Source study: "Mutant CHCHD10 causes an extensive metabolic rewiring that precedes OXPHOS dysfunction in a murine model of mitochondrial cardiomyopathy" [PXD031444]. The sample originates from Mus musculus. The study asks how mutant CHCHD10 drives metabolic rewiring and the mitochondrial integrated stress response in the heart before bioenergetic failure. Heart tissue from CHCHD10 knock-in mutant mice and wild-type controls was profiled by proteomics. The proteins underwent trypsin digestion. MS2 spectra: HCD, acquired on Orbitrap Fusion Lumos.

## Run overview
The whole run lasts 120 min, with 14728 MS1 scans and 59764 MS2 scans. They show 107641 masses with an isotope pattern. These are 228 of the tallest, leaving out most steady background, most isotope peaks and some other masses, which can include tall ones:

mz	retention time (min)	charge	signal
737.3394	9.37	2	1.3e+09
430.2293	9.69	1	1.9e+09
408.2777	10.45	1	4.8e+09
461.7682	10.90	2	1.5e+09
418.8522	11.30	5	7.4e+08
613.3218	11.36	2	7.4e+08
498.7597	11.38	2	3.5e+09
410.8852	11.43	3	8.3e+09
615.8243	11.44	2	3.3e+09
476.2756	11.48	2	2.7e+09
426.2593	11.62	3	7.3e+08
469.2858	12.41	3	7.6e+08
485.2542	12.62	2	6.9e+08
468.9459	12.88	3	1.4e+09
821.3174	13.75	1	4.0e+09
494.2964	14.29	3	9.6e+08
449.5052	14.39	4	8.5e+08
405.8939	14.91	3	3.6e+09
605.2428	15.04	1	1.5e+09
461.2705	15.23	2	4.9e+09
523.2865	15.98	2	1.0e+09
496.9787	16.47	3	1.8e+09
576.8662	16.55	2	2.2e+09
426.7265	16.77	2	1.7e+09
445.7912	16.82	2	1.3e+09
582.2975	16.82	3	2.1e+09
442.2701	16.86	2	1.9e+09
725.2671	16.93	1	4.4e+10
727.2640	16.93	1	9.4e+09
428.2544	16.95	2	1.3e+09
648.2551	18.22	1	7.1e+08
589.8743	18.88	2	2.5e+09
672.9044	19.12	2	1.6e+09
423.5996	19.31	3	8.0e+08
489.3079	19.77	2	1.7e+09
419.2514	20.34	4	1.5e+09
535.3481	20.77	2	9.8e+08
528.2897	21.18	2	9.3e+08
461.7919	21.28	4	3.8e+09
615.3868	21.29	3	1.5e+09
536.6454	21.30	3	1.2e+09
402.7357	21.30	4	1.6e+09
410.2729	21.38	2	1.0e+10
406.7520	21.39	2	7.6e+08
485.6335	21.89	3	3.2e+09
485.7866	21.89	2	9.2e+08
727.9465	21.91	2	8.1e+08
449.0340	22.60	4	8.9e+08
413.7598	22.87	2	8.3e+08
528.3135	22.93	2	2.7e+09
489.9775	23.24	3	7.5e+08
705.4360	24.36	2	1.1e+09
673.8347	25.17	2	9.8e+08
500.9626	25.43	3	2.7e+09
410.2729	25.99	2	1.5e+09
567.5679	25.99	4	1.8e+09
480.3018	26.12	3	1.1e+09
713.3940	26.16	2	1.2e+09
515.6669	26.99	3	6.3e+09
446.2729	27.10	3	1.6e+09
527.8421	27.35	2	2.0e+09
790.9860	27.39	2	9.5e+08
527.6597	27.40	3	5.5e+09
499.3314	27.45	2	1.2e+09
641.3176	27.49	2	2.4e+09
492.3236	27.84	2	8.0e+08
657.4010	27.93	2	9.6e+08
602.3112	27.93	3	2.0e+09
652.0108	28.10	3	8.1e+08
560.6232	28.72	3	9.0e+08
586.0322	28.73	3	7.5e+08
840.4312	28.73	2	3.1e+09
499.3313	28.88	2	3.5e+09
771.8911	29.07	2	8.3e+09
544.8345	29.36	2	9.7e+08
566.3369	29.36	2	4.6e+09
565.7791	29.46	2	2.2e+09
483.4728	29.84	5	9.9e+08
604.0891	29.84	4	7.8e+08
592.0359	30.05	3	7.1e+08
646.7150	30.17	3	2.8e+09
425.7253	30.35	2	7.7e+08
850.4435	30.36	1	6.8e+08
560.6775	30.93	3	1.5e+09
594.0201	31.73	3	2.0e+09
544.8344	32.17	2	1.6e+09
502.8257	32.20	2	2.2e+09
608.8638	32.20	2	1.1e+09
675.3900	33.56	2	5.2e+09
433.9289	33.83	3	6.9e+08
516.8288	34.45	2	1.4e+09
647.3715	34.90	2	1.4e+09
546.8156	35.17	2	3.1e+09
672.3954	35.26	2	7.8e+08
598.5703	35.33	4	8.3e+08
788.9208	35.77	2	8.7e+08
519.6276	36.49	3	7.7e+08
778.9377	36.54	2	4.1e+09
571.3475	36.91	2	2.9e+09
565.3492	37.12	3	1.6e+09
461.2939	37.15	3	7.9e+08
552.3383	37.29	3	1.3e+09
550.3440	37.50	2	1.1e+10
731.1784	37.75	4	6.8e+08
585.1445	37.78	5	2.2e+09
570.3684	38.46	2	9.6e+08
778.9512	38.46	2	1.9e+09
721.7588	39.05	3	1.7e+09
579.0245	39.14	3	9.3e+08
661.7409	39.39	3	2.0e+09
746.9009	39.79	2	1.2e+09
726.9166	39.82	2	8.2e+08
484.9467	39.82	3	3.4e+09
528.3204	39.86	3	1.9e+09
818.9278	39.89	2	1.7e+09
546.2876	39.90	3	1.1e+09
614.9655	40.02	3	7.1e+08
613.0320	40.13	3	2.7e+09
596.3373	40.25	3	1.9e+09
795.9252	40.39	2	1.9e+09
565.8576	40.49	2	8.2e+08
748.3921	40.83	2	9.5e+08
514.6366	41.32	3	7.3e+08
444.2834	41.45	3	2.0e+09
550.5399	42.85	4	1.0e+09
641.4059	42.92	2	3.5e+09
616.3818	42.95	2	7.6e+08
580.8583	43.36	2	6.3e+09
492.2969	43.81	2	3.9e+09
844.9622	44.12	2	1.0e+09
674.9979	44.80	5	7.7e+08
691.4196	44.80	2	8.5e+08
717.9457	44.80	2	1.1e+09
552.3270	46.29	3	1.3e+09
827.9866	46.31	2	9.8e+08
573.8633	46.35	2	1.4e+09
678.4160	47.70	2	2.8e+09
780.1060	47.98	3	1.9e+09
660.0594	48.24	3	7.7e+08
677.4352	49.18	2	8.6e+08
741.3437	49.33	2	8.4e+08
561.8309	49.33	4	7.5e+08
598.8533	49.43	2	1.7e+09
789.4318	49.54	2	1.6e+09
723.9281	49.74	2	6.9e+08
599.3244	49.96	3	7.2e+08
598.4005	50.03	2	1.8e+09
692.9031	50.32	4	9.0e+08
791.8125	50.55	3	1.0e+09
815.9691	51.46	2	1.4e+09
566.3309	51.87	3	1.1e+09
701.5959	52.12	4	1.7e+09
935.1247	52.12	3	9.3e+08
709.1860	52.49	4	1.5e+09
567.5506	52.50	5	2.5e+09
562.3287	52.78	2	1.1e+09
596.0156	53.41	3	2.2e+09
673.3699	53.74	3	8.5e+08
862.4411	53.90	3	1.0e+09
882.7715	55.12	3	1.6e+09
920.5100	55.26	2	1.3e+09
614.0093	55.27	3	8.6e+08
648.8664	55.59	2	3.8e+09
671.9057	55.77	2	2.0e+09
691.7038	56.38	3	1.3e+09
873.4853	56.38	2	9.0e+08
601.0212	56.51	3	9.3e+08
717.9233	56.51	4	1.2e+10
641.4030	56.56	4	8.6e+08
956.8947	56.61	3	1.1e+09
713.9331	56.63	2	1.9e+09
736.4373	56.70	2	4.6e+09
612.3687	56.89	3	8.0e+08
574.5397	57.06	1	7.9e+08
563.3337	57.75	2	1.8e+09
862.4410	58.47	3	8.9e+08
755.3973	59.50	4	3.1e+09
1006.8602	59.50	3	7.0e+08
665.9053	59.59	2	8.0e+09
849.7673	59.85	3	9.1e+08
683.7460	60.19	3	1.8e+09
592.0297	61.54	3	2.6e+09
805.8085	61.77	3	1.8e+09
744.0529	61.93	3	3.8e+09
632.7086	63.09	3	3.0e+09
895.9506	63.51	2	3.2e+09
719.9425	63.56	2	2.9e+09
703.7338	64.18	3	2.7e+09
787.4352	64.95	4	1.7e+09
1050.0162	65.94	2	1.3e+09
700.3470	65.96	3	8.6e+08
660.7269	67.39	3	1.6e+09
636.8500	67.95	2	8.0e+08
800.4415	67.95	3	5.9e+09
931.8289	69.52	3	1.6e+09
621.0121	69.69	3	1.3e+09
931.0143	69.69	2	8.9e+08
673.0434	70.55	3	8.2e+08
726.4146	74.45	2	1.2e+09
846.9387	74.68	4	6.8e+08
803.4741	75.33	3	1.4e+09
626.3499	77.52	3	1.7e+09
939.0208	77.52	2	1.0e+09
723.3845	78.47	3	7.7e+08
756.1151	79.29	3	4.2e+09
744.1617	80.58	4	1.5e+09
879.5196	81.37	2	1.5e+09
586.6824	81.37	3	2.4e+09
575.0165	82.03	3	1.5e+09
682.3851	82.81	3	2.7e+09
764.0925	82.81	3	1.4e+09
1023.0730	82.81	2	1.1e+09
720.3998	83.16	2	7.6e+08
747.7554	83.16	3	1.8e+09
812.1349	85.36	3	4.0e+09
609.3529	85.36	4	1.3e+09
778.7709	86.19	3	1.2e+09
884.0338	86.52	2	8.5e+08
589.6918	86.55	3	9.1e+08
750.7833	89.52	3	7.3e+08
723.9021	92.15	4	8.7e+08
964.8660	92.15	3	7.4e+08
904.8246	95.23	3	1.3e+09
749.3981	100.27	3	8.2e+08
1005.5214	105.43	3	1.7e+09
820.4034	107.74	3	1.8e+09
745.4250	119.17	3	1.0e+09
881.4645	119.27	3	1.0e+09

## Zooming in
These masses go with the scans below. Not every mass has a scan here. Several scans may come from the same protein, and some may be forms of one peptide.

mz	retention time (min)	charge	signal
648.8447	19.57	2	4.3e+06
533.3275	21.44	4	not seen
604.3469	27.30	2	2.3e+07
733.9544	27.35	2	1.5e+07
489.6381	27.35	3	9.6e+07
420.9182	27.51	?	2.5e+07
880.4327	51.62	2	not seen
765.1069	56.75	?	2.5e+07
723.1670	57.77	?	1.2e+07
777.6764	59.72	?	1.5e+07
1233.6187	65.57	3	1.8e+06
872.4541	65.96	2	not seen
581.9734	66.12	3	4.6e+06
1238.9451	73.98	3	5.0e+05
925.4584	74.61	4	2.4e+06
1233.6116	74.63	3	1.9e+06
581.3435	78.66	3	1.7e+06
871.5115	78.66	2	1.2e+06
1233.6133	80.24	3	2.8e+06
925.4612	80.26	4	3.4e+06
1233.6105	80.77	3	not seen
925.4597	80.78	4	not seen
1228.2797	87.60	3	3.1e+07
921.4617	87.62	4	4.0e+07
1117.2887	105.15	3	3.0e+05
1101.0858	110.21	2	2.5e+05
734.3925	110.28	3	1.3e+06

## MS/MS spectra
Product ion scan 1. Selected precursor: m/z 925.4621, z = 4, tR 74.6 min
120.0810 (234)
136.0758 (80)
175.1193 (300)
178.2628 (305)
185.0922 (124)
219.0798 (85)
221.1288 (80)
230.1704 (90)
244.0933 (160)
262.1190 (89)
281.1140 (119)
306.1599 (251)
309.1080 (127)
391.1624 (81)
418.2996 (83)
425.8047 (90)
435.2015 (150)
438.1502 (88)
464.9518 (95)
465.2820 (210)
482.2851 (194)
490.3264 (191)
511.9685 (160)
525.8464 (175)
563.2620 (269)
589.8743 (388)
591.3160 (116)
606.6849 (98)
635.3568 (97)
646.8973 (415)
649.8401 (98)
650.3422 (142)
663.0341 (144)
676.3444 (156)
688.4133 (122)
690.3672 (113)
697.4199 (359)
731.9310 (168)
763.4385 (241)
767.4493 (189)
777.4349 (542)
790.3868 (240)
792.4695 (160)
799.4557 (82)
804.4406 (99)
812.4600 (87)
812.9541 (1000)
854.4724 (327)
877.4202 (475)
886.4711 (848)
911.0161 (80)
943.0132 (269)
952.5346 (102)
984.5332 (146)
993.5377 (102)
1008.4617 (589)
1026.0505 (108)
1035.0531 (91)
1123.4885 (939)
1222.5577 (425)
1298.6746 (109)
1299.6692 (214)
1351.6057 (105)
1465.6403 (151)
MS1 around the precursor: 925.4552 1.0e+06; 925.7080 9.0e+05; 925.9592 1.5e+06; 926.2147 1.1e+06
First choice: (tmtpro)-LK(tmtpro)EAQNTC(cam)AM(ox)LTTFNEVDMSNIQEMR, very strong, 99%
Peak assignments: 120.0810 is immonium F, 175.1193 is y1, 219.0798 is internal AM(ox), 244.0933 is internal NE, 262.1190 is internal FN, 306.1599 is y2, 391.1624 is internal FNE, 418.2996 is b1, 425.8047 is b2(2+), 435.2015 is y3, 490.3264 is b3(2+), 525.8464 is b4(2+), 563.2620 is y4, 589.8743 is b5(2+), 646.8973 is b6(2+), 676.3444 is y5, 688.4133 is b7-H2O(2+), 697.4199 is b7(2+), 777.4349 is b8(2+), 790.3868 is y6, 804.4406 is b9-NH3(2+), 812.9541 is b9(2+), 877.4202 is y7, 886.4711 is b10(2+), 943.0132 is b11(2+), 984.5332 is b12-H2O(2+), 993.5377 is b12(2+), 1008.4617 is y8, 1035.0531 is b13-H2O(2+), 1123.4885 is y9, 1222.5577 is y10, 1351.6057 is y11, 1465.6403 is y12

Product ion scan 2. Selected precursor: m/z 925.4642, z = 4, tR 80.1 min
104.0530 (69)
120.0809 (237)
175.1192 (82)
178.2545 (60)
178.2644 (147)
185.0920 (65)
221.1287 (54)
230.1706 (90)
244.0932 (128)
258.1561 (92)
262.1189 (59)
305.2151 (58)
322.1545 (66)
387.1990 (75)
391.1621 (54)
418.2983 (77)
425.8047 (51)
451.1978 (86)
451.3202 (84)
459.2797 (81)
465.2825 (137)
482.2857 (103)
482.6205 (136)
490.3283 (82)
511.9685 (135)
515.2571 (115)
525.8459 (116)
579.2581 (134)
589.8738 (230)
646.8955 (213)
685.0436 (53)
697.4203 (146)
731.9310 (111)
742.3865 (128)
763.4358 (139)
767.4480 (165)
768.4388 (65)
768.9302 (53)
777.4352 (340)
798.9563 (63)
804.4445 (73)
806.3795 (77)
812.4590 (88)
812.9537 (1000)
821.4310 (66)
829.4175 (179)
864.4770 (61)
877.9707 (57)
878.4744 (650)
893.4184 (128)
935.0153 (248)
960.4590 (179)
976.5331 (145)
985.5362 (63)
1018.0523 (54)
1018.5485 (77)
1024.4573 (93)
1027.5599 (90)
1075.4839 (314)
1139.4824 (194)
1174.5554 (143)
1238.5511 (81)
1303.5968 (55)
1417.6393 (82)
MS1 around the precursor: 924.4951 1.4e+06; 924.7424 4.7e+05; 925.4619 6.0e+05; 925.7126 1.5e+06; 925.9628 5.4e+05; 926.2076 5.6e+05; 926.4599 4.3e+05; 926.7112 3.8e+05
Same precursor as scan 1, but 6 min later. A modification may sit on another residue here, which would move the fragments between the two sites. The peaks in common include that scan's b3(2+), b4(2+), b5(2+), b6(2+), b7(2+), b8(2+), b9(2+) and y1.
First choice: (tmtpro)-LK(tmtpro)EAQNTC(cam)AMLTTFNEVDMSNIQEM(ox)R, very strong, 99%
Peak assignments: 104.0530 is immonium M, 120.0809 is immonium F, 175.1192 is y1, 244.0932 is internal NE, 258.1561 is y2-CH4SO, 262.1189 is internal FN, 305.2151 is intact tag, 322.1545 is y2, 387.1990 is y3-CH4SO, 391.1621 is internal FNE, 418.2983 is b1, 425.8047 is b2(2+), 451.1978 is y3, 490.3283 is b3(2+), 515.2571 is y4-CH4SO, 525.8459 is b4(2+), 579.2581 is y4, 589.8738 is b5(2+), 646.8955 is b6(2+), 697.4203 is b7(2+), 742.3865 is y6-CH4SO, 777.4352 is b8(2+), 804.4445 is b9-NH3(2+), 806.3795 is y6, 812.9537 is b9(2+), 829.4175 is y7-CH4SO, 878.4744 is b10(2+), 893.4184 is y7, 935.0153 is b11(2+), 960.4590 is y8-CH4SO, 976.5331 is b12-H2O(2+), 985.5362 is b12(2+), 1024.4573 is y8, 1027.5599 is b13-NH3(2+), 1075.4839 is y9-CH4SO, 1139.4824 is y9, 1174.5554 is y10-CH4SO, 1238.5511 is y10, 1303.5968 is y11-CH4SO, 1417.6393 is y12-CH4SO

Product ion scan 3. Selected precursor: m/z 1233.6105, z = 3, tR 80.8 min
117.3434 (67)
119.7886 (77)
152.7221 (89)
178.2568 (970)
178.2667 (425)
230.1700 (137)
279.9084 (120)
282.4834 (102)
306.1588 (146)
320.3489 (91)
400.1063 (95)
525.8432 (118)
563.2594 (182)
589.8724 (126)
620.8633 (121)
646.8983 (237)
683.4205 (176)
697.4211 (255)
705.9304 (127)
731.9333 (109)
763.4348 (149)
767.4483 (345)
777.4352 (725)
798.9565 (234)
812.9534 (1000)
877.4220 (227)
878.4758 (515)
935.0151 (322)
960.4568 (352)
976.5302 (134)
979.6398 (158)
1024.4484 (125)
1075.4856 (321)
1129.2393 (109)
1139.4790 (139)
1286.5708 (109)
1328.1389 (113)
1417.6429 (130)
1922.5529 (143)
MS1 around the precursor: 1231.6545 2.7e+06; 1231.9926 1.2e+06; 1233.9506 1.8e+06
The same neutral mass as scan 1, at another charge, but 6 min later. A modification may sit on another residue here, which would move the fragments between the two sites. Recurring here: that scan's b5(2+), b6(2+), b7(2+), b8(2+), b9(2+), y2, y4 and y7.
First choice: (tmtpro)-LK(tmtpro)EAQNTC(cam)AMLTTFNEVDM(ox)SNIQEMR, very strong, 98%
Peak assignments: 306.1588 is y2, 525.8432 is b4(2+), 563.2594 is y4, 589.8724 is b5(2+), 646.8983 is b6(2+), 697.4211 is b7(2+), 777.4352 is b8(2+), 812.9534 is b9(2+), 877.4220 is y7, 878.4758 is b10(2+), 935.0151 is b11(2+), 960.4568 is y8-CH4SO, 976.5302 is b12-H2O(2+), 979.6398 is b3, 1024.4484 is y8, 1075.4856 is y9-CH4SO, 1139.4790 is y9, 1417.6429 is y12-CH4SO

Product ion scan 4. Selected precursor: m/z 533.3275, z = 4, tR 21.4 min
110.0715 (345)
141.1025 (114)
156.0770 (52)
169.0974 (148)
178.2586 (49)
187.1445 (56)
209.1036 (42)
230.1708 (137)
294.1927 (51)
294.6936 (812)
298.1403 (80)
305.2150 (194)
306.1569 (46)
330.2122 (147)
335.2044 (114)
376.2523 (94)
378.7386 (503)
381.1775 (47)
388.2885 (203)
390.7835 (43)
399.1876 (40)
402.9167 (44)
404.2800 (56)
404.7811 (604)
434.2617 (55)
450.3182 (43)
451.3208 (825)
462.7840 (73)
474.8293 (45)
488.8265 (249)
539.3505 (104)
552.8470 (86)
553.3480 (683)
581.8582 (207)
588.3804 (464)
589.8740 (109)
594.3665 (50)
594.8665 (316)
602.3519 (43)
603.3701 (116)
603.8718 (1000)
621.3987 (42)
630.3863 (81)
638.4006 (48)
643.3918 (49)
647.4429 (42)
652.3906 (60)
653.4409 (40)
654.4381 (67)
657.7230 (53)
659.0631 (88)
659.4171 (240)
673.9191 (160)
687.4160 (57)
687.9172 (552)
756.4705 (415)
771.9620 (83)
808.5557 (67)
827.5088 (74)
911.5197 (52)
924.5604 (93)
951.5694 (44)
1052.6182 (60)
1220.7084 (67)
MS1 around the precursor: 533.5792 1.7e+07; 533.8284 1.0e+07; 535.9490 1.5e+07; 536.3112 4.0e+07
First choice: (tmtpro)-AK(tmtpro)PAETPAPAHK(tmtpro), very strong, 99%
Peak assignments: 110.0715 is immonium H, 141.1025 is internal PA-CO, 169.0974 is internal PA, 209.1036 is internal AH, 294.6936 is y2(2+), 298.1403 is internal PAE, 305.2150 is intact tag, 306.1569 is internal PAH, 330.2122 is y3(2+), 376.2523 is b1, 378.7386 is y4(2+), 399.1876 is internal PAET, 404.7811 is b2(2+), 451.3208 is y1, 462.7840 is y6(2+), 488.8265 is b4(2+), 553.3480 is b5(2+), 588.3804 is y2, 594.8665 is b6-H2O(2+), 603.8718 is b6(2+), 643.3918 is b7-H2O(2+), 659.4171 is y3, 687.9172 is b8(2+), 756.4705 is y4, 771.9620 is b10(2+), 808.5557 is b2, 827.5088 is y5, 924.5604 is y6

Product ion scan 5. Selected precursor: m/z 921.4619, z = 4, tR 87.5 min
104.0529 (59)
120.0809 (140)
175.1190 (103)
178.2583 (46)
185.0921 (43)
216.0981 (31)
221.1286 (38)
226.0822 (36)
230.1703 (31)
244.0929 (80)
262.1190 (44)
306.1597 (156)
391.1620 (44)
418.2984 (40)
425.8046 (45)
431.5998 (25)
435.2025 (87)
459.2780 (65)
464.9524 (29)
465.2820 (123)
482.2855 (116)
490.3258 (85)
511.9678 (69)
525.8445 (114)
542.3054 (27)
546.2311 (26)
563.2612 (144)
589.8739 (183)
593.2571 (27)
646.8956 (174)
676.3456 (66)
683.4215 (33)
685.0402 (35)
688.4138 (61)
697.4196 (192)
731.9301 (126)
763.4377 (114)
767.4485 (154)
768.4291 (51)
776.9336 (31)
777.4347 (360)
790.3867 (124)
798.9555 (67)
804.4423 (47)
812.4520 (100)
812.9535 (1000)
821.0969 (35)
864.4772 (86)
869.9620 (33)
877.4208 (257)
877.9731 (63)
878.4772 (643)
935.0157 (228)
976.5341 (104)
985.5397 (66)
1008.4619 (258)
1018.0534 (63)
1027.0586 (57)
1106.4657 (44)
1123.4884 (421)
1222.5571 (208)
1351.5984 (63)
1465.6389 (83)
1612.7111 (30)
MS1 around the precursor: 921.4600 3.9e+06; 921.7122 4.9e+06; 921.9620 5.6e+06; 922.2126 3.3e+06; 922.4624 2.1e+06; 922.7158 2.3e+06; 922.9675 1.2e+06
Compared with scan 3, this peptide measures about 15.99 Da lighter. The peaks in common include scan 3's b7(2+), b8(2+), b9(2+), b10(2+), b11(2+), y2, y4 and y7. Shifted by that mass: that scan's y8 to 1008.4619, y9 to 1123.4884.
First choice: (tmtpro)-LK(tmtpro)EAQNTC(cam)AMLTTFNEVDMSNIQEMR, very strong, 99%
Peak assignments: 104.0529 is immonium M, 120.0809 is immonium F, 175.1190 is y1, 216.0981 is internal NT, 226.0822 is internal NE-H2O, 244.0929 is internal NE, 262.1190 is internal FN, 306.1597 is y2, 391.1620 is internal FNE, 418.2984 is b1, 425.8046 is b2(2+), 435.2025 is y3, 490.3258 is b3(2+), 525.8445 is b4(2+), 546.2311 is y4-NH3, 563.2612 is y4, 589.8739 is b5(2+), 646.8956 is b6(2+), 676.3456 is y5, 688.4138 is b7-H2O(2+), 697.4196 is b7(2+), 768.4291 is b8-H2O(2+), 777.4347 is b8(2+), 790.3867 is y6, 804.4423 is b9-NH3(2+), 812.9535 is b9(2+), 869.9620 is b10-NH3(2+), 877.4208 is y7, 878.4772 is b10(2+), 935.0157 is b11(2+), 976.5341 is b12-H2O(2+), 985.5397 is b12(2+), 1008.4619 is y8, 1027.0586 is b13-H2O(2+), 1106.4657 is y9-NH3, 1123.4884 is y9, 1222.5571 is y10, 1351.5984 is y11, 1465.6389 is y12, 1612.7111 is y13

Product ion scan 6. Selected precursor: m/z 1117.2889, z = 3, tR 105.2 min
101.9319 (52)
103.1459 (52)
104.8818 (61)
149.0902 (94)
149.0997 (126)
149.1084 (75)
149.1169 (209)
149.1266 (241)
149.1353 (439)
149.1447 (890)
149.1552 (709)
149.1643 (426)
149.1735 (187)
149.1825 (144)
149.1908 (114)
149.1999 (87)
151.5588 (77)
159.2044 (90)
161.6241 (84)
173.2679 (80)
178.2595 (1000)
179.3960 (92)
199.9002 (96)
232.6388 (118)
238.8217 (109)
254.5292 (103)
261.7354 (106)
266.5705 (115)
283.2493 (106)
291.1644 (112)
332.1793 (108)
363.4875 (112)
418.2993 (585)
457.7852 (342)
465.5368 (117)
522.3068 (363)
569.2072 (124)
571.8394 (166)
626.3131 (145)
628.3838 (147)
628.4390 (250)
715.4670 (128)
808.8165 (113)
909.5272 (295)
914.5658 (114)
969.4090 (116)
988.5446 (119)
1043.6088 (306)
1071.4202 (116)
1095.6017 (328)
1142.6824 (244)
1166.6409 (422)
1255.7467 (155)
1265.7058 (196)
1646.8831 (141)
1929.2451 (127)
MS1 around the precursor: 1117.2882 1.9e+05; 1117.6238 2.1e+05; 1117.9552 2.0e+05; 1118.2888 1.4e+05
First choice: (tmtpro)-IPLSQAEVIQEGSDVTLVAWGTQVHVIR, strong, 90%
Peak assignments: 418.2993 is b1, 626.3131 is internal PLSQAE, 628.4390 is b3, 715.4670 is b4, 909.5272 is y8, 914.5658 is b6, 1043.6088 is b7, 1095.6017 is y9, 1142.6824 is b8, 1166.6409 is y10, 1255.7467 is b9, 1265.7058 is y11

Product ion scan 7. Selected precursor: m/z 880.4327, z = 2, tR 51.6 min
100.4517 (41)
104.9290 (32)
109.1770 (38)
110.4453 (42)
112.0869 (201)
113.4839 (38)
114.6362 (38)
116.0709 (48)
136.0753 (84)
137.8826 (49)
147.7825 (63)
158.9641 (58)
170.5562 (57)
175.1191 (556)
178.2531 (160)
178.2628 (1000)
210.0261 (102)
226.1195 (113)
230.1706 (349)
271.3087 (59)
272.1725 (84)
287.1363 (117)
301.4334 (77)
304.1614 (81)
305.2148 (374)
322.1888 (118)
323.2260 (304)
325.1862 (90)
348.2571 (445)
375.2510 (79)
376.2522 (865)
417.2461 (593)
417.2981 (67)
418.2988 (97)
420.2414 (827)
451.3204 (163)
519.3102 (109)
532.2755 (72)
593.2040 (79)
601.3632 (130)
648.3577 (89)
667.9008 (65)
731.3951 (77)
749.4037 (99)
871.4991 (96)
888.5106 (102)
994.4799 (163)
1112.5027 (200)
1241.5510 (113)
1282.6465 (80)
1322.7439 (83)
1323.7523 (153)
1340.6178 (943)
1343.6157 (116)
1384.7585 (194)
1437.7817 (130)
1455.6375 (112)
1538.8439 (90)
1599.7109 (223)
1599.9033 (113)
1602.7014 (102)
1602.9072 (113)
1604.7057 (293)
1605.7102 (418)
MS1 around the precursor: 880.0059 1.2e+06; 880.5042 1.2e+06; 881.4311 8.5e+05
First choice: (tmtpro)-N(deam)VETMNYADIER, very strong, 99%
Peak assignments: 112.0869 is immonium R-NH3, 136.0753 is immonium Y, 175.1191 is y1, 287.1363 is y2-NH3, 304.1614 is y2, 305.2148 is intact tag, 417.2461 is y3, 420.2414 is b1, 519.3102 is b2, 532.2755 is y4, 648.3577 is b3, 731.3951 is b4-H2O, 749.4037 is b4, 994.4799 is b6, 1112.5027 is y9, 1241.5510 is y10, 1340.6178 is y11, 1343.6157 is b9

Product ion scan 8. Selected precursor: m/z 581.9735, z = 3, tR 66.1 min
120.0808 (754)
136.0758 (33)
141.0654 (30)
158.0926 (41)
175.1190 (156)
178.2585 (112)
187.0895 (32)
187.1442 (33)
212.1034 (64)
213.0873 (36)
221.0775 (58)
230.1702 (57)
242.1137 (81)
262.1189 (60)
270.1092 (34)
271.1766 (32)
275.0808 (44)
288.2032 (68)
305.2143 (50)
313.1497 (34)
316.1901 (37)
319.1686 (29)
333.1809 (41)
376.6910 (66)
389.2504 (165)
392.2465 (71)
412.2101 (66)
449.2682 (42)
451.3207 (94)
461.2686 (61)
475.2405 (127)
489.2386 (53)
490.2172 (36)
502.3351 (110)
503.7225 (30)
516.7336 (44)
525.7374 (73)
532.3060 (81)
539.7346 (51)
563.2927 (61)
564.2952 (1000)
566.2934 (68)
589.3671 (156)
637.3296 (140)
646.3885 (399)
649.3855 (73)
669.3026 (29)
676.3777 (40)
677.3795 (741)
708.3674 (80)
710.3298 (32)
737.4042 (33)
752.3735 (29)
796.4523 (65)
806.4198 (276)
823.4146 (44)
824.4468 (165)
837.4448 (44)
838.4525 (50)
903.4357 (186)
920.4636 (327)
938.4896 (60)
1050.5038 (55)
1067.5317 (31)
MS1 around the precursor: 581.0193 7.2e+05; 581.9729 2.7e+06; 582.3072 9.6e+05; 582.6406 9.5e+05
First choice: (tmtpro)-SGDLFNC(cam)GSLTIR, very strong, 99%
Peak assignments: 120.0808 is immonium F, 158.0926 is y1-NH3, 175.1190 is y1, 262.1189 is internal FN, 271.1766 is y2-NH3, 275.0808 is internal NC(cam), 288.2032 is y2, 305.2143 is intact tag, 389.2504 is y3, 392.2465 is b1, 449.2682 is b2, 502.3351 is y4, 564.2952 is b3, 589.3671 is y5, 646.3885 is y6, 649.3855 is a4, 677.3795 is b4, 796.4523 is a5, 806.4198 is y7, 824.4468 is b5, 903.4357 is y8-NH3, 920.4636 is y8, 938.4896 is b6, 1050.5038 is y9-NH3, 1067.5317 is y9

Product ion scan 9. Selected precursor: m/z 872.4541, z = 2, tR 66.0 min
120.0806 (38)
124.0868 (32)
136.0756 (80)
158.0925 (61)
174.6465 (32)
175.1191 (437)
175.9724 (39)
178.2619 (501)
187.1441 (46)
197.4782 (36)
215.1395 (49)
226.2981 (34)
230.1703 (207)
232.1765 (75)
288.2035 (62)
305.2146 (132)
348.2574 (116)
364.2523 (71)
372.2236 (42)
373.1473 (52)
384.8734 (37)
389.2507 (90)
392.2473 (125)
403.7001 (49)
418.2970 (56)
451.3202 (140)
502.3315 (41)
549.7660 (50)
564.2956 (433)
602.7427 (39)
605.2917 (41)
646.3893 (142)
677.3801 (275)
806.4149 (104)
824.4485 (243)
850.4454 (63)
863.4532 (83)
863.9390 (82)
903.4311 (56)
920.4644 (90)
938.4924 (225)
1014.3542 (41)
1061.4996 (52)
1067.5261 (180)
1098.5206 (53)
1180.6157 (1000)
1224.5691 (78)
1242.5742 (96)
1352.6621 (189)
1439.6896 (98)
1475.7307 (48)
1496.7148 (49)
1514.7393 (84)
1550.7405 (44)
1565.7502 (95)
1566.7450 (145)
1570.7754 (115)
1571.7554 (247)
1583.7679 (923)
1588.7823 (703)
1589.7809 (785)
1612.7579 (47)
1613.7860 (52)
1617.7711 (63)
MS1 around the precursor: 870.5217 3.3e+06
Same neutral mass as scan 8, at another charge and at about the same time. The peaks in common include scan 8's y1, y2, y3, y4, y6, y7, y8 and y9.
First choice: (tmtpro)-SGDLFNC(cam)GSLTIR, very strong, 99%
Peak assignments: 120.0806 is immonium F, 158.0925 is y1-NH3, 175.1191 is y1, 187.1441 is internal LT-CO, 215.1395 is internal LT, 288.2035 is y2, 305.2146 is intact tag, 364.2523 is a1, 372.2236 is y3-NH3, 389.2507 is y3, 392.2473 is b1, 502.3315 is y4, 564.2956 is b3, 646.3893 is y6, 677.3801 is b4, 806.4149 is y7, 824.4485 is b5, 863.4532 is parent-H2O(2+), 863.9390 is parent-NH3(2+), 903.4311 is y8-NH3, 920.4644 is y8, 938.4924 is b6, 1067.5261 is y9, 1098.5206 is b7, 1180.6157 is y10, 1224.5691 is b9-H2O, 1242.5742 is b9, 1352.6621 is y12, 1439.6896 is b11-NH3

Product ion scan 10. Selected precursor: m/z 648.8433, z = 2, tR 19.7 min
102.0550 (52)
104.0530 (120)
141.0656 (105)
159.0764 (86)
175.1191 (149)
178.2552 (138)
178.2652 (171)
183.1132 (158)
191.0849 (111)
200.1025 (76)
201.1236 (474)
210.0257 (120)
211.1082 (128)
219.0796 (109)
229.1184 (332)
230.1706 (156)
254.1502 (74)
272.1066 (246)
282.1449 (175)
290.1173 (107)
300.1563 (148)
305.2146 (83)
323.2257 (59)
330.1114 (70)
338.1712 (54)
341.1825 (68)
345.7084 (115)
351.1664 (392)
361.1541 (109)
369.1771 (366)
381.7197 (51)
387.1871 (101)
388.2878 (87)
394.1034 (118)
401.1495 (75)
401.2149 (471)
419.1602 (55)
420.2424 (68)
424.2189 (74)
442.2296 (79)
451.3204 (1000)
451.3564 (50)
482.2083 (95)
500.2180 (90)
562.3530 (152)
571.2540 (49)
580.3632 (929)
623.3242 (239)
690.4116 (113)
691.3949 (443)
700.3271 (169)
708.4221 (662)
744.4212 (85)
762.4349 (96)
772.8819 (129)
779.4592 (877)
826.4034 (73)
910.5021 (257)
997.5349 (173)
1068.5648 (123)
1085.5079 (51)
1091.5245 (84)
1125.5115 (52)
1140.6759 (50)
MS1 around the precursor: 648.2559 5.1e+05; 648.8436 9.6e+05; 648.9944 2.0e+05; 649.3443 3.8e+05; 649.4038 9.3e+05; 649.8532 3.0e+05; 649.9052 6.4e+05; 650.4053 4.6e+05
First choice: EVASMAQEK(tmtpro), very strong, 99%
Peak assignments: 102.0550 is a1, 104.0530 is immonium M, 141.0656 is internal AS-H2O, 159.0764 is internal AS, 191.0849 is internal SM-CO, 200.1025 is internal AQ, 201.1236 is a2, 211.1082 is b2-H2O, 219.0796 is internal SM, 229.1184 is b2, 272.1066 is internal ASM-H2O, 282.1449 is b3-H2O, 290.1173 is internal ASM, 300.1563 is b3, 305.2146 is intact tag, 361.1541 is internal ASMA, 369.1771 is b4-H2O, 381.7197 is y4-NH3(2+), 387.1871 is b4, 451.3204 is y1, 500.2180 is b5-H2O, 562.3530 is y2-H2O, 571.2540 is b6-H2O, 580.3632 is y2, 690.4116 is y3-H2O, 691.3949 is y3-NH3, 708.4221 is y3, 762.4349 is y4-NH3, 779.4592 is y4, 910.5021 is y5, 997.5349 is y6, 1068.5648 is y7

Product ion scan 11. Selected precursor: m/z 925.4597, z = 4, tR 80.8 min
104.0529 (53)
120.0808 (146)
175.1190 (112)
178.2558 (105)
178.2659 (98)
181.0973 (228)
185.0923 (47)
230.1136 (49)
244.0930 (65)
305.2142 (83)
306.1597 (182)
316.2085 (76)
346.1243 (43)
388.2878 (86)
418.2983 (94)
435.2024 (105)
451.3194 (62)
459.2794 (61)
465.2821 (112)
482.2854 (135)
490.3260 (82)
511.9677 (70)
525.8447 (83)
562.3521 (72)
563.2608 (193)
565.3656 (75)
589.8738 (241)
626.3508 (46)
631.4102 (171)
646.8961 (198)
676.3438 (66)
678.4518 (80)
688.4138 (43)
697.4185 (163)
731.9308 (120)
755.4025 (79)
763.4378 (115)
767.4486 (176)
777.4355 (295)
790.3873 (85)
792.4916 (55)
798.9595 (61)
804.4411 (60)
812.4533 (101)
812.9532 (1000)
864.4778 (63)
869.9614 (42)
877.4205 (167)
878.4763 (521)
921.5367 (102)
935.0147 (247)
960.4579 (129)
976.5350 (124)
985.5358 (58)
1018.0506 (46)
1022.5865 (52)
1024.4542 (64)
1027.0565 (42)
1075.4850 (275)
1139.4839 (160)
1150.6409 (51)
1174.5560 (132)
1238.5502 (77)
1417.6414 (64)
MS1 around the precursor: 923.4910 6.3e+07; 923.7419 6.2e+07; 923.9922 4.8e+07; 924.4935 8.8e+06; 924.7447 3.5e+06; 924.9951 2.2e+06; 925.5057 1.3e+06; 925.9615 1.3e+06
Same neutral mass as scan 3, at another charge and at about the same time. Shared peaks include that scan's b9(2+), b10(2+), b11(2+), y2, y4, y7, y8 and y9.
First choice: (tmtpro)-LK(tmtpro)EAQNTC(cam)AMLTTFNEVDM(ox)SNIQEMR, very strong, 99%
Peak assignments: 104.0529 is immonium M, 120.0808 is immonium F, 175.1190 is y1, 244.0930 is internal NE, 305.2142 is intact tag, 306.1597 is y2, 418.2983 is b1, 435.2024 is y3, 490.3260 is b3(2+), 525.8447 is b4(2+), 562.3521 is internal K(tmtpro)E, 563.2608 is y4, 589.8738 is b5(2+), 646.8961 is b6(2+), 676.3438 is y5, 688.4138 is b7-H2O(2+), 697.4185 is b7(2+), 777.4355 is b8(2+), 790.3873 is y6, 804.4411 is b9-NH3(2+), 812.9532 is b9(2+), 869.9614 is b10-NH3(2+), 877.4205 is y7, 878.4763 is b10(2+), 935.0147 is b11(2+), 960.4579 is y8-CH4SO, 976.5350 is b12-H2O(2+), 985.5358 is b12(2+), 1024.4542 is y8, 1027.0565 is b13-H2O(2+), 1075.4850 is y9-CH4SO, 1139.4839 is y9, 1174.5560 is y10-CH4SO, 1238.5502 is y10, 1417.6414 is y12-CH4SO

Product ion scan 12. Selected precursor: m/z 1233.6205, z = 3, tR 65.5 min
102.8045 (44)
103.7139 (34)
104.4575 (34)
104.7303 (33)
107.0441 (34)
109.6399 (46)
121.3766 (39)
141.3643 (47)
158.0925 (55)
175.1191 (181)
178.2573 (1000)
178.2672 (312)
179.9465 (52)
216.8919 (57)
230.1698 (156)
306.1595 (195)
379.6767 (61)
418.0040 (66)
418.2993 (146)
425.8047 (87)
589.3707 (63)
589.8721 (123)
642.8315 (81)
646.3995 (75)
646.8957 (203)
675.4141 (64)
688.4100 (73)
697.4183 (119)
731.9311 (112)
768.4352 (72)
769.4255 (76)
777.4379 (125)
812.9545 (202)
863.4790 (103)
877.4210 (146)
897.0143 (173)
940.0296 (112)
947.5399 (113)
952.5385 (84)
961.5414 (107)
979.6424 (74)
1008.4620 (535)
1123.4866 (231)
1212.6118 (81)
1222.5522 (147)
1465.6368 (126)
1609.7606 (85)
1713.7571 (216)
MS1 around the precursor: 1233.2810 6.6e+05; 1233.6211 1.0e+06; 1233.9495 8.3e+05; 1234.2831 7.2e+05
Same neutral mass as scan 2, at another charge, but 15 min earlier. A modification may sit on another residue here, which would move the fragments between the two sites. Shared peaks include that scan's b1, b2(2+), b5(2+), b6(2+), b7(2+), b8(2+), b9(2+) and y1.
First choice: (tmtpro)-LK(tmtpro)EAQNTC(cam)AM(ox)LTTFNEVDMSNIQEMR, strong, 90%
Peak assignments: 158.0925 is y1-NH3, 175.1191 is y1, 306.1595 is y2, 418.2993 is b1, 425.8047 is b2(2+), 589.8721 is b5(2+), 646.8957 is b6(2+), 688.4100 is b7-H2O(2+), 697.4183 is b7(2+), 768.4352 is b8-H2O(2+), 777.4379 is b8(2+), 812.9545 is b9(2+), 877.4210 is y7, 979.6424 is b3, 1008.4620 is y8, 1123.4866 is y9, 1222.5522 is y10, 1465.6368 is y12, 1713.7571 is y14

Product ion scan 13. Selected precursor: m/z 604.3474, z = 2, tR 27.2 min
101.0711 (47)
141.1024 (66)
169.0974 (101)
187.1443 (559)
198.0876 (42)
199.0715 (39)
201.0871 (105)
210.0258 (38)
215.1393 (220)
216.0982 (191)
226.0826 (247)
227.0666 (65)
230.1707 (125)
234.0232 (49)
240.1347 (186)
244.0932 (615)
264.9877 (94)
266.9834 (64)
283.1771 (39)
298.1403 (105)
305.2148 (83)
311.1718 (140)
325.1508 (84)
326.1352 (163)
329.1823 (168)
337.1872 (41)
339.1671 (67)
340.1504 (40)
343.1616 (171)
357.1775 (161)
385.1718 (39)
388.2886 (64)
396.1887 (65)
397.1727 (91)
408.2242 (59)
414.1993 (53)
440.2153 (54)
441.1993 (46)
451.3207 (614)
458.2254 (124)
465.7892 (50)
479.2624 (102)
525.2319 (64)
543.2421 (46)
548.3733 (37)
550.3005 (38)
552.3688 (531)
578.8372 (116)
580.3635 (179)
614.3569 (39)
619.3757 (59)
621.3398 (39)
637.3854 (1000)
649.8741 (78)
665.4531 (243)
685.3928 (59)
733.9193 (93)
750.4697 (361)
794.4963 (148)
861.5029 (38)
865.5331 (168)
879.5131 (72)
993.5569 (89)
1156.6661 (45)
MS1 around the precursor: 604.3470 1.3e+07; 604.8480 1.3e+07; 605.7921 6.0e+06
First choice: TINELGEK(tmtpro), very strong, 99%
Peak assignments: 187.1443 is a2, 215.1393 is b2, 216.0982 is internal NE-CO, 226.0826 is internal NE-H2O, 244.0932 is internal NE, 305.2148 is intact tag, 311.1718 is b3-H2O, 329.1823 is b3, 339.1671 is internal INE-H2O, 357.1775 is internal INE, 414.1993 is internal NELG, 440.2153 is b4-H2O, 441.1993 is b4-NH3, 451.3207 is y1, 458.2254 is b4, 580.3635 is y2, 619.3757 is y3-H2O, 637.3854 is y3, 750.4697 is y4, 861.5029 is y5-H2O, 879.5131 is y5, 993.5569 is y6

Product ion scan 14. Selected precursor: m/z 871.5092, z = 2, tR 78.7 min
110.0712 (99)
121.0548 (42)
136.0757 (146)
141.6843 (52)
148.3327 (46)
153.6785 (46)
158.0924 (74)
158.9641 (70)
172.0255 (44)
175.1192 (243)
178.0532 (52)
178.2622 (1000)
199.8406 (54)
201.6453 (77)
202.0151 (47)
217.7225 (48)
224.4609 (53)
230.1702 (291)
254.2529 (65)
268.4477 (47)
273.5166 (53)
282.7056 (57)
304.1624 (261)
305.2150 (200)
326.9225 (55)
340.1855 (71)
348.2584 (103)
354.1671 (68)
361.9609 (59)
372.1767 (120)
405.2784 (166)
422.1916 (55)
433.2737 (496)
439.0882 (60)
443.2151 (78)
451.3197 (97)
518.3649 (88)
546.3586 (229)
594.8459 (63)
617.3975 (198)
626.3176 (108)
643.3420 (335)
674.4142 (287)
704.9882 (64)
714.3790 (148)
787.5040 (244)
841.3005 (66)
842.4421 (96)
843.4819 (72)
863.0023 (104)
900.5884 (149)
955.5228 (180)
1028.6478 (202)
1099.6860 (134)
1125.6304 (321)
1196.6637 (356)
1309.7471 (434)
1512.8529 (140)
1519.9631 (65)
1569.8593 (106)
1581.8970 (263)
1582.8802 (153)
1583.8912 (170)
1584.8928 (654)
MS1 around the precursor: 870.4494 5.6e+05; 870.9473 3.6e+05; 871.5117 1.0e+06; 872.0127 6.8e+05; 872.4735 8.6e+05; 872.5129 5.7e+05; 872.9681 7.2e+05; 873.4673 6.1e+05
First choice: (tmtpro)-QLAGILQAPLEER, very strong, 99%
Peak assignments: 158.0924 is y1-NH3, 175.1192 is y1, 304.1624 is y2, 305.2150 is intact tag, 340.1855 is internal PLE, 354.1671 is internal LEE-H2O, 372.1767 is internal LEE, 405.2784 is a1, 433.2737 is b1, 518.3649 is a2, 546.3586 is b2, 617.3975 is b3, 626.3176 is y5-NH3, 643.3420 is y5, 674.4142 is b4, 714.3790 is y6, 787.5040 is b5, 842.4421 is y7, 863.0023 is parent-NH3(2+), 900.5884 is b6, 955.5228 is y8, 1028.6478 is b7, 1099.6860 is b8, 1125.6304 is y10, 1196.6637 is y11, 1309.7471 is y12

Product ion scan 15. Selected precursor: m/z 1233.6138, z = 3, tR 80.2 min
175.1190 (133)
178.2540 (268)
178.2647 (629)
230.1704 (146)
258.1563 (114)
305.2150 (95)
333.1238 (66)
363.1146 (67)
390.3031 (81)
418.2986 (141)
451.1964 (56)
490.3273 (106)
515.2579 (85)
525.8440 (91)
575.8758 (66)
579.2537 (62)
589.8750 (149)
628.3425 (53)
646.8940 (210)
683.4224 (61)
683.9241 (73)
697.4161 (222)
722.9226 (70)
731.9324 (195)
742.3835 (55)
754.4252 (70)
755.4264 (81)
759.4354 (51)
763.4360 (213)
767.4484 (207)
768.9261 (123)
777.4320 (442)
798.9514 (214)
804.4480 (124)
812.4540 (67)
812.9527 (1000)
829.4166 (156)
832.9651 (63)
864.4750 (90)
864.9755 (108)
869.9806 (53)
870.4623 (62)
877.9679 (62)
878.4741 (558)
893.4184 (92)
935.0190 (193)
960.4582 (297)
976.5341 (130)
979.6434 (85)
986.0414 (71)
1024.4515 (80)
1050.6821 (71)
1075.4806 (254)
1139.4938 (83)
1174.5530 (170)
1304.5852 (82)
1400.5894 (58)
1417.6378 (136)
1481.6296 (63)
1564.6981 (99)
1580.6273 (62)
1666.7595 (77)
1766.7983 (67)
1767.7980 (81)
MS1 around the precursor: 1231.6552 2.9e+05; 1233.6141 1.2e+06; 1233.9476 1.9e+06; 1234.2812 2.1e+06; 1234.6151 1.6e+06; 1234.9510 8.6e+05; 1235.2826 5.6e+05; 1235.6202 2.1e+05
Same neutral mass as scan 1, in a different charge state, but 6 min later. A modification may sit on another residue here, which would move the fragments between the two sites. The peaks in common include scan 1's b3(2+), b4(2+), b5(2+), b6(2+), b7(2+), b8(2+), b9(2+) and y1.
First choice: (tmtpro)-LK(tmtpro)EAQNTC(cam)AMLTTFNEVDMSNIQEM(ox)R, very strong, 99%
Peak assignments: 175.1190 is y1, 258.1563 is y2-CH4SO, 305.2150 is intact tag, 333.1238 is internal TC(cam)A, 363.1146 is internal C(cam)AM, 390.3031 is a1, 418.2986 is b1, 451.1964 is y3, 490.3273 is b3(2+), 515.2579 is y4-CH4SO, 525.8440 is b4(2+), 579.2537 is y4, 589.8750 is b5(2+), 628.3425 is y5-CH4SO, 646.8940 is b6(2+), 697.4161 is b7(2+), 742.3835 is y6-CH4SO, 768.9261 is b8-NH3(2+), 777.4320 is b8(2+), 804.4480 is b9-NH3(2+), 812.9527 is b9(2+), 829.4166 is y7-CH4SO, 878.4741 is b10(2+), 893.4184 is y7, 935.0190 is b11(2+), 960.4582 is y8-CH4SO, 976.5341 is b12-H2O(2+), 979.6434 is b3, 1024.4515 is y8, 1050.6821 is b4, 1075.4806 is y9-CH4SO, 1139.4938 is y9, 1174.5530 is y10-CH4SO, 1417.6378 is y12-CH4SO, 1481.6296 is y12, 1564.6981 is y13-CH4SO, 1766.7983 is y15-CH4SO, 1767.7980 is y15-CH4SO M+1

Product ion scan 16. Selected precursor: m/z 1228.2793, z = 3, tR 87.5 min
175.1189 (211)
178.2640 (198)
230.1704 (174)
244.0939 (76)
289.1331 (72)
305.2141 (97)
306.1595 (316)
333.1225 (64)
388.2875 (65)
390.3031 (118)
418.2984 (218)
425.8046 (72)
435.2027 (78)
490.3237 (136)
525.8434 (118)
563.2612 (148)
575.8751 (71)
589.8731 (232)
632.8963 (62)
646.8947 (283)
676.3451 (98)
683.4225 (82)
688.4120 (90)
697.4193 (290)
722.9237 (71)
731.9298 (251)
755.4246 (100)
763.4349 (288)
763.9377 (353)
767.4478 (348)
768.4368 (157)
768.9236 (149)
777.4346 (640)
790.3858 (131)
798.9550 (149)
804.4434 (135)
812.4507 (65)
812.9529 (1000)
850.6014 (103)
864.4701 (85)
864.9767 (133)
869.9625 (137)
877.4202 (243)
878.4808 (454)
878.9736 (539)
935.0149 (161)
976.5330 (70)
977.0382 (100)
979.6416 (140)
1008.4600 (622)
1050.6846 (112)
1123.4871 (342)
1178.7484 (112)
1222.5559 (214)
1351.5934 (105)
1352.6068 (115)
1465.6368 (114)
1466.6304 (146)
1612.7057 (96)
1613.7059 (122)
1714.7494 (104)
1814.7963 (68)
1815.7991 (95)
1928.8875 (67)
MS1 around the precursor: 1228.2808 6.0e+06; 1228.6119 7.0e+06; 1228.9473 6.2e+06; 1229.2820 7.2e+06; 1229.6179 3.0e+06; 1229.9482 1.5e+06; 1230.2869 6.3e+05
The same neutral mass as scan 5, at another charge and at about the same time. The peaks in common include scan 5's y6, y7, y8, y9, y10, y11, y12 and y13.
First choice: (tmtpro)-LK(tmtpro)EAQNTC(cam)AMLTTFNEVDMSNIQEMR, very strong, 99%
Peak assignments: 175.1189 is y1, 244.0939 is internal NE, 289.1331 is y2-NH3, 305.2141 is intact tag, 306.1595 is y2, 333.1225 is internal TC(cam)A, 390.3031 is a1, 418.2984 is b1, 425.8046 is b2(2+), 435.2027 is y3, 490.3237 is b3(2+), 525.8434 is b4(2+), 563.2612 is y4, 589.8731 is b5(2+), 646.8947 is b6(2+), 676.3451 is y5, 688.4120 is b7-H2O(2+), 697.4193 is b7(2+), 768.9236 is b8-NH3(2+), 777.4346 is b8(2+), 790.3858 is y6, 804.4434 is b9-NH3(2+), 812.9529 is b9(2+), 850.6014 is b2, 869.9625 is b10-NH3(2+), 877.4202 is y7, 878.4808 is b10(2+), 935.0149 is b11(2+), 976.5330 is b12-H2O(2+), 977.0382 is b12-H2O(2+) M+1, 979.6416 is b3, 1008.4600 is y8, 1050.6846 is b4, 1123.4871 is y9, 1178.7484 is b5, 1222.5559 is y10, 1351.5934 is y11, 1352.6068 is y23(2+), 1465.6368 is y12, 1466.6304 is y12 M+1, 1612.7057 is y13, 1613.7059 is y13 M+1, 1814.7963 is y15, 1815.7991 is y15 M+1

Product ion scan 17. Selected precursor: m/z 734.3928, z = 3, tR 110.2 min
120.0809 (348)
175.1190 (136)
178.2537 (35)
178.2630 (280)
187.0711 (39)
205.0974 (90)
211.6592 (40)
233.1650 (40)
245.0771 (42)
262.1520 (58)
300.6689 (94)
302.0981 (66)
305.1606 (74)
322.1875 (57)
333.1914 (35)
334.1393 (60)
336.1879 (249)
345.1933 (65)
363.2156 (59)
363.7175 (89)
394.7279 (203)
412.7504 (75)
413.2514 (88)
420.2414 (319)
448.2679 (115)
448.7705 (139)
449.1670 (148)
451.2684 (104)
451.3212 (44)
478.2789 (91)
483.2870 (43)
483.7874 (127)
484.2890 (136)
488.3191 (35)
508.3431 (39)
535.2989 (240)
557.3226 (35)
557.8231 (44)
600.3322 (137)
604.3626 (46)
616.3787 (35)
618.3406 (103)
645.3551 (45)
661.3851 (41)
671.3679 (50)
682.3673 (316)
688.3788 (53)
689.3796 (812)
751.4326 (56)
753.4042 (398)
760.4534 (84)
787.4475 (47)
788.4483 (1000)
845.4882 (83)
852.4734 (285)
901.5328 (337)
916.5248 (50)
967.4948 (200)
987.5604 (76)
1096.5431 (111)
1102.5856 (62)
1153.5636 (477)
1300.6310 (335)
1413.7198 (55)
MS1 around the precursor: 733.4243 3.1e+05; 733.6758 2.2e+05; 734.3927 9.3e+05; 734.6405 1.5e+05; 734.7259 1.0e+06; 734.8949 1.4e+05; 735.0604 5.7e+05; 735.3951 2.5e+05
First choice: (tmtpro)-DPTAVIFGEDVAFGGVFR, very strong, 99%
Peak assignments: 120.0809 is immonium F, 175.1190 is y1, 187.0711 is internal GE, 205.0974 is internal FG, 245.0771 is internal ED, 302.0981 is internal GED, 305.1606 is y2-NH3, 322.1875 is y2, 334.1393 is internal FGE, 420.2414 is b1, 449.1670 is internal FGED, 478.2789 is y4, 535.2989 is y5, 600.3322 is b3-H2O, 618.3406 is b3, 661.3851 is a4, 671.3679 is b4-H2O, 682.3673 is y6, 689.3796 is b4, 753.4042 is y7, 760.4534 is a5, 788.4483 is b5, 852.4734 is y8, 901.5328 is b6, 967.4948 is y9, 1096.5431 is y10, 1153.5636 is y11, 1300.6310 is y12, 1413.7198 is y13

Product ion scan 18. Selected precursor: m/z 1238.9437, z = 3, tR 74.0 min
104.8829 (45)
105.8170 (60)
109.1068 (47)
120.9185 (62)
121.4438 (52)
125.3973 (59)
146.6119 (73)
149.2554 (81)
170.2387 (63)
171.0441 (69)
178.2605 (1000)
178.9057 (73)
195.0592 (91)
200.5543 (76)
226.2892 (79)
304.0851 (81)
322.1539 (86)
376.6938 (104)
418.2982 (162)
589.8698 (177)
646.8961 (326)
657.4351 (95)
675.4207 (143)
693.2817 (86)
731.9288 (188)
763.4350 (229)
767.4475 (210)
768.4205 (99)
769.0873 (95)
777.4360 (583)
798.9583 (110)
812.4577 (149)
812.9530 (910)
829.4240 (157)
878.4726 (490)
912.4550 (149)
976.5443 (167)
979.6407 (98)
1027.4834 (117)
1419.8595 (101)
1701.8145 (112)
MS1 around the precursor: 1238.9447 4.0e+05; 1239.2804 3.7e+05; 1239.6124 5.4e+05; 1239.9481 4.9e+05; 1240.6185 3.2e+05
Against scan 12, this peptide measures about 15.97 Da heavier. Shared peaks include scan 12's b1, b3, b5(2+), b6(2+), b8(2+) and b9(2+).
First choice: (tmtpro)-LK(tmtpro)EAQNTC(cam)AMLTTFNEVDM(ox)SNIQEM(ox)R, strong, 90%
Peak assignments: 322.1539 is y2, 418.2982 is b1, 589.8698 is b5(2+), 646.8961 is b6(2+), 768.4205 is b8-H2O(2+), 777.4360 is b8(2+), 812.9530 is b9(2+), 878.4726 is b10(2+), 976.5443 is b12-H2O(2+), 979.6407 is b3

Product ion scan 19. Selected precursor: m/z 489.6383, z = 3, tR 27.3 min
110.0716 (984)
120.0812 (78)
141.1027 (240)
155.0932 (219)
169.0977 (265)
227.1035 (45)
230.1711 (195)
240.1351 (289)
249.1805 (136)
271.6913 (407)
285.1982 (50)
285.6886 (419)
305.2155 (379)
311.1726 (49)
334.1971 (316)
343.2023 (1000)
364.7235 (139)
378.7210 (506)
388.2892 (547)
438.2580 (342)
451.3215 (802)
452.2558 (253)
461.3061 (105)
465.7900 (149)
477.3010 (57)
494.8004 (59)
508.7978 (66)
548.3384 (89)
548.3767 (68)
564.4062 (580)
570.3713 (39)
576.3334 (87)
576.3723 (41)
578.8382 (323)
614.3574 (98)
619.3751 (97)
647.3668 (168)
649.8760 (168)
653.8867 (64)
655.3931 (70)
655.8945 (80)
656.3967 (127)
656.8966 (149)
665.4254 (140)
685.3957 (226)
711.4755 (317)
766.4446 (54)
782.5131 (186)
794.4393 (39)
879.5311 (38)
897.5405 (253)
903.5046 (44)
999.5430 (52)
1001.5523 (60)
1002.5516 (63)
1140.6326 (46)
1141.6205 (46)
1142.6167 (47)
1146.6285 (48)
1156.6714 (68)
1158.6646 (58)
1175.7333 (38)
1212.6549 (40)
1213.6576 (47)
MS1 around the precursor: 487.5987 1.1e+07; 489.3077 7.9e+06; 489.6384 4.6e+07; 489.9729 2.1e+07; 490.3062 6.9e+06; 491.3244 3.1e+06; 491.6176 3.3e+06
First choice: HK(tmtpro)DAFLK(tmtpro), very strong, 99%
Peak assignments: 110.0716 is immonium H, 120.0812 is immonium F, 285.6886 is b2(2+), 305.2155 is intact tag, 334.1971 is b3-H2O(2+), 343.2023 is b3(2+), 378.7210 is b4(2+), 451.3215 is y1, 452.2558 is b5(2+), 508.7978 is b6(2+), 548.3384 is internal K(tmtpro)D, 564.4062 is y2, 570.3713 is b2, 619.3751 is internal K(tmtpro)DA, 665.4254 is y6(2+), 685.3957 is b3, 711.4755 is y3, 766.4446 is internal K(tmtpro)DAF, 782.5131 is y4, 879.5311 is y5-H2O, 897.5405 is y5, 903.5046 is b5

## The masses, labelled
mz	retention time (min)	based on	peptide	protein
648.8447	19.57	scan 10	EVASMAQEK(tmtpro)	Bckdhb
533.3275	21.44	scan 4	(tmtpro)-AK(tmtpro)PAETPAPAHK(tmtpro)	Dlst
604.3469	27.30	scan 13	TINELGEK(tmtpro)	Dlst
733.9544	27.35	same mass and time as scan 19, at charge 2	HK(tmtpro)DAFLK(tmtpro)	Dlst
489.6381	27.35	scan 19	HK(tmtpro)DAFLK(tmtpro)	Dlst
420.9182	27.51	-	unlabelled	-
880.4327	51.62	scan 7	(tmtpro)-N(deam)VETMNYADIER	Dlst
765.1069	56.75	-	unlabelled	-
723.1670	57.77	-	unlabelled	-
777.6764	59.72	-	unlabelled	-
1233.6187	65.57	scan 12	(tmtpro)-LK(tmtpro)EAQNTC(cam)AM(ox)LTTFNEVDMSNIQEMR	Dlst
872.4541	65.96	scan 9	(tmtpro)-SGDLFNC(cam)GSLTIR	Bckdhb
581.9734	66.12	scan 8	(tmtpro)-SGDLFNC(cam)GSLTIR	Bckdhb
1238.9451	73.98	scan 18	(tmtpro)-LK(tmtpro)EAQNTC(cam)AMLTTFNEVDM(ox)SNIQEM(ox)R	Dlst
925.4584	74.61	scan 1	(tmtpro)-LK(tmtpro)EAQNTC(cam)AM(ox)LTTFNEVDMSNIQEMR	Dlst
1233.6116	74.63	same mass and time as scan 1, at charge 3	(tmtpro)-LK(tmtpro)EAQNTC(cam)AM(ox)LTTFNEVDMSNIQEMR	Dlst
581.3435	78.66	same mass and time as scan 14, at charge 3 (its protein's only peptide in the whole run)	(tmtpro)-QLAGILQAPLEER	Vps36 (rests on one peptide)
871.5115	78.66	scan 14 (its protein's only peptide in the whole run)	(tmtpro)-QLAGILQAPLEER	Vps36 (rests on one peptide)
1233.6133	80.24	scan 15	(tmtpro)-LK(tmtpro)EAQNTC(cam)AMLTTFNEVDMSNIQEM(ox)R	Dlst
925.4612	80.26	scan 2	(tmtpro)-LK(tmtpro)EAQNTC(cam)AMLTTFNEVDMSNIQEM(ox)R	Dlst
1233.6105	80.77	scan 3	(tmtpro)-LK(tmtpro)EAQNTC(cam)AMLTTFNEVDM(ox)SNIQEMR	Dlst
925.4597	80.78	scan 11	(tmtpro)-LK(tmtpro)EAQNTC(cam)AMLTTFNEVDM(ox)SNIQEMR	Dlst
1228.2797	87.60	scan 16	(tmtpro)-LK(tmtpro)EAQNTC(cam)AMLTTFNEVDMSNIQEMR	Dlst
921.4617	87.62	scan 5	(tmtpro)-LK(tmtpro)EAQNTC(cam)AMLTTFNEVDMSNIQEMR	Dlst
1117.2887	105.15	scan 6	(tmtpro)-IPLSQAEVIQEGSDVTLVAWGTQVHVIR	Bckdhb
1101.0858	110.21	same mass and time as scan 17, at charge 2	(tmtpro)-DPTAVIFGEDVAFGGVFR	Bckdhb
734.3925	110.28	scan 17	(tmtpro)-DPTAVIFGEDVAFGGVFR	Bckdhb

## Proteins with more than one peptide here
- Scans 1, 2, 3, 4, 5, 7, 11, 12, 13, 15, 16, 18 and 19: 5 peptides of Dihydrolipoyllysine-residue succinyltransferase component of 2-oxoglutarate dehydrogenase complex, mitochondrial (Dlst, Q9D2G2). These scans cover residues 154-165, 239-264, 267-273 and 335-354 of its 454 residues.
- Scans 6, 8, 9, 10 and 17: 4 peptides of 2-oxoisovalerate dehydrogenase subunit beta, mitochondrial (Bckdhb, Q6P3A8). These scans cover residues 86-103, 169-181 and 256-292 of its 390 residues.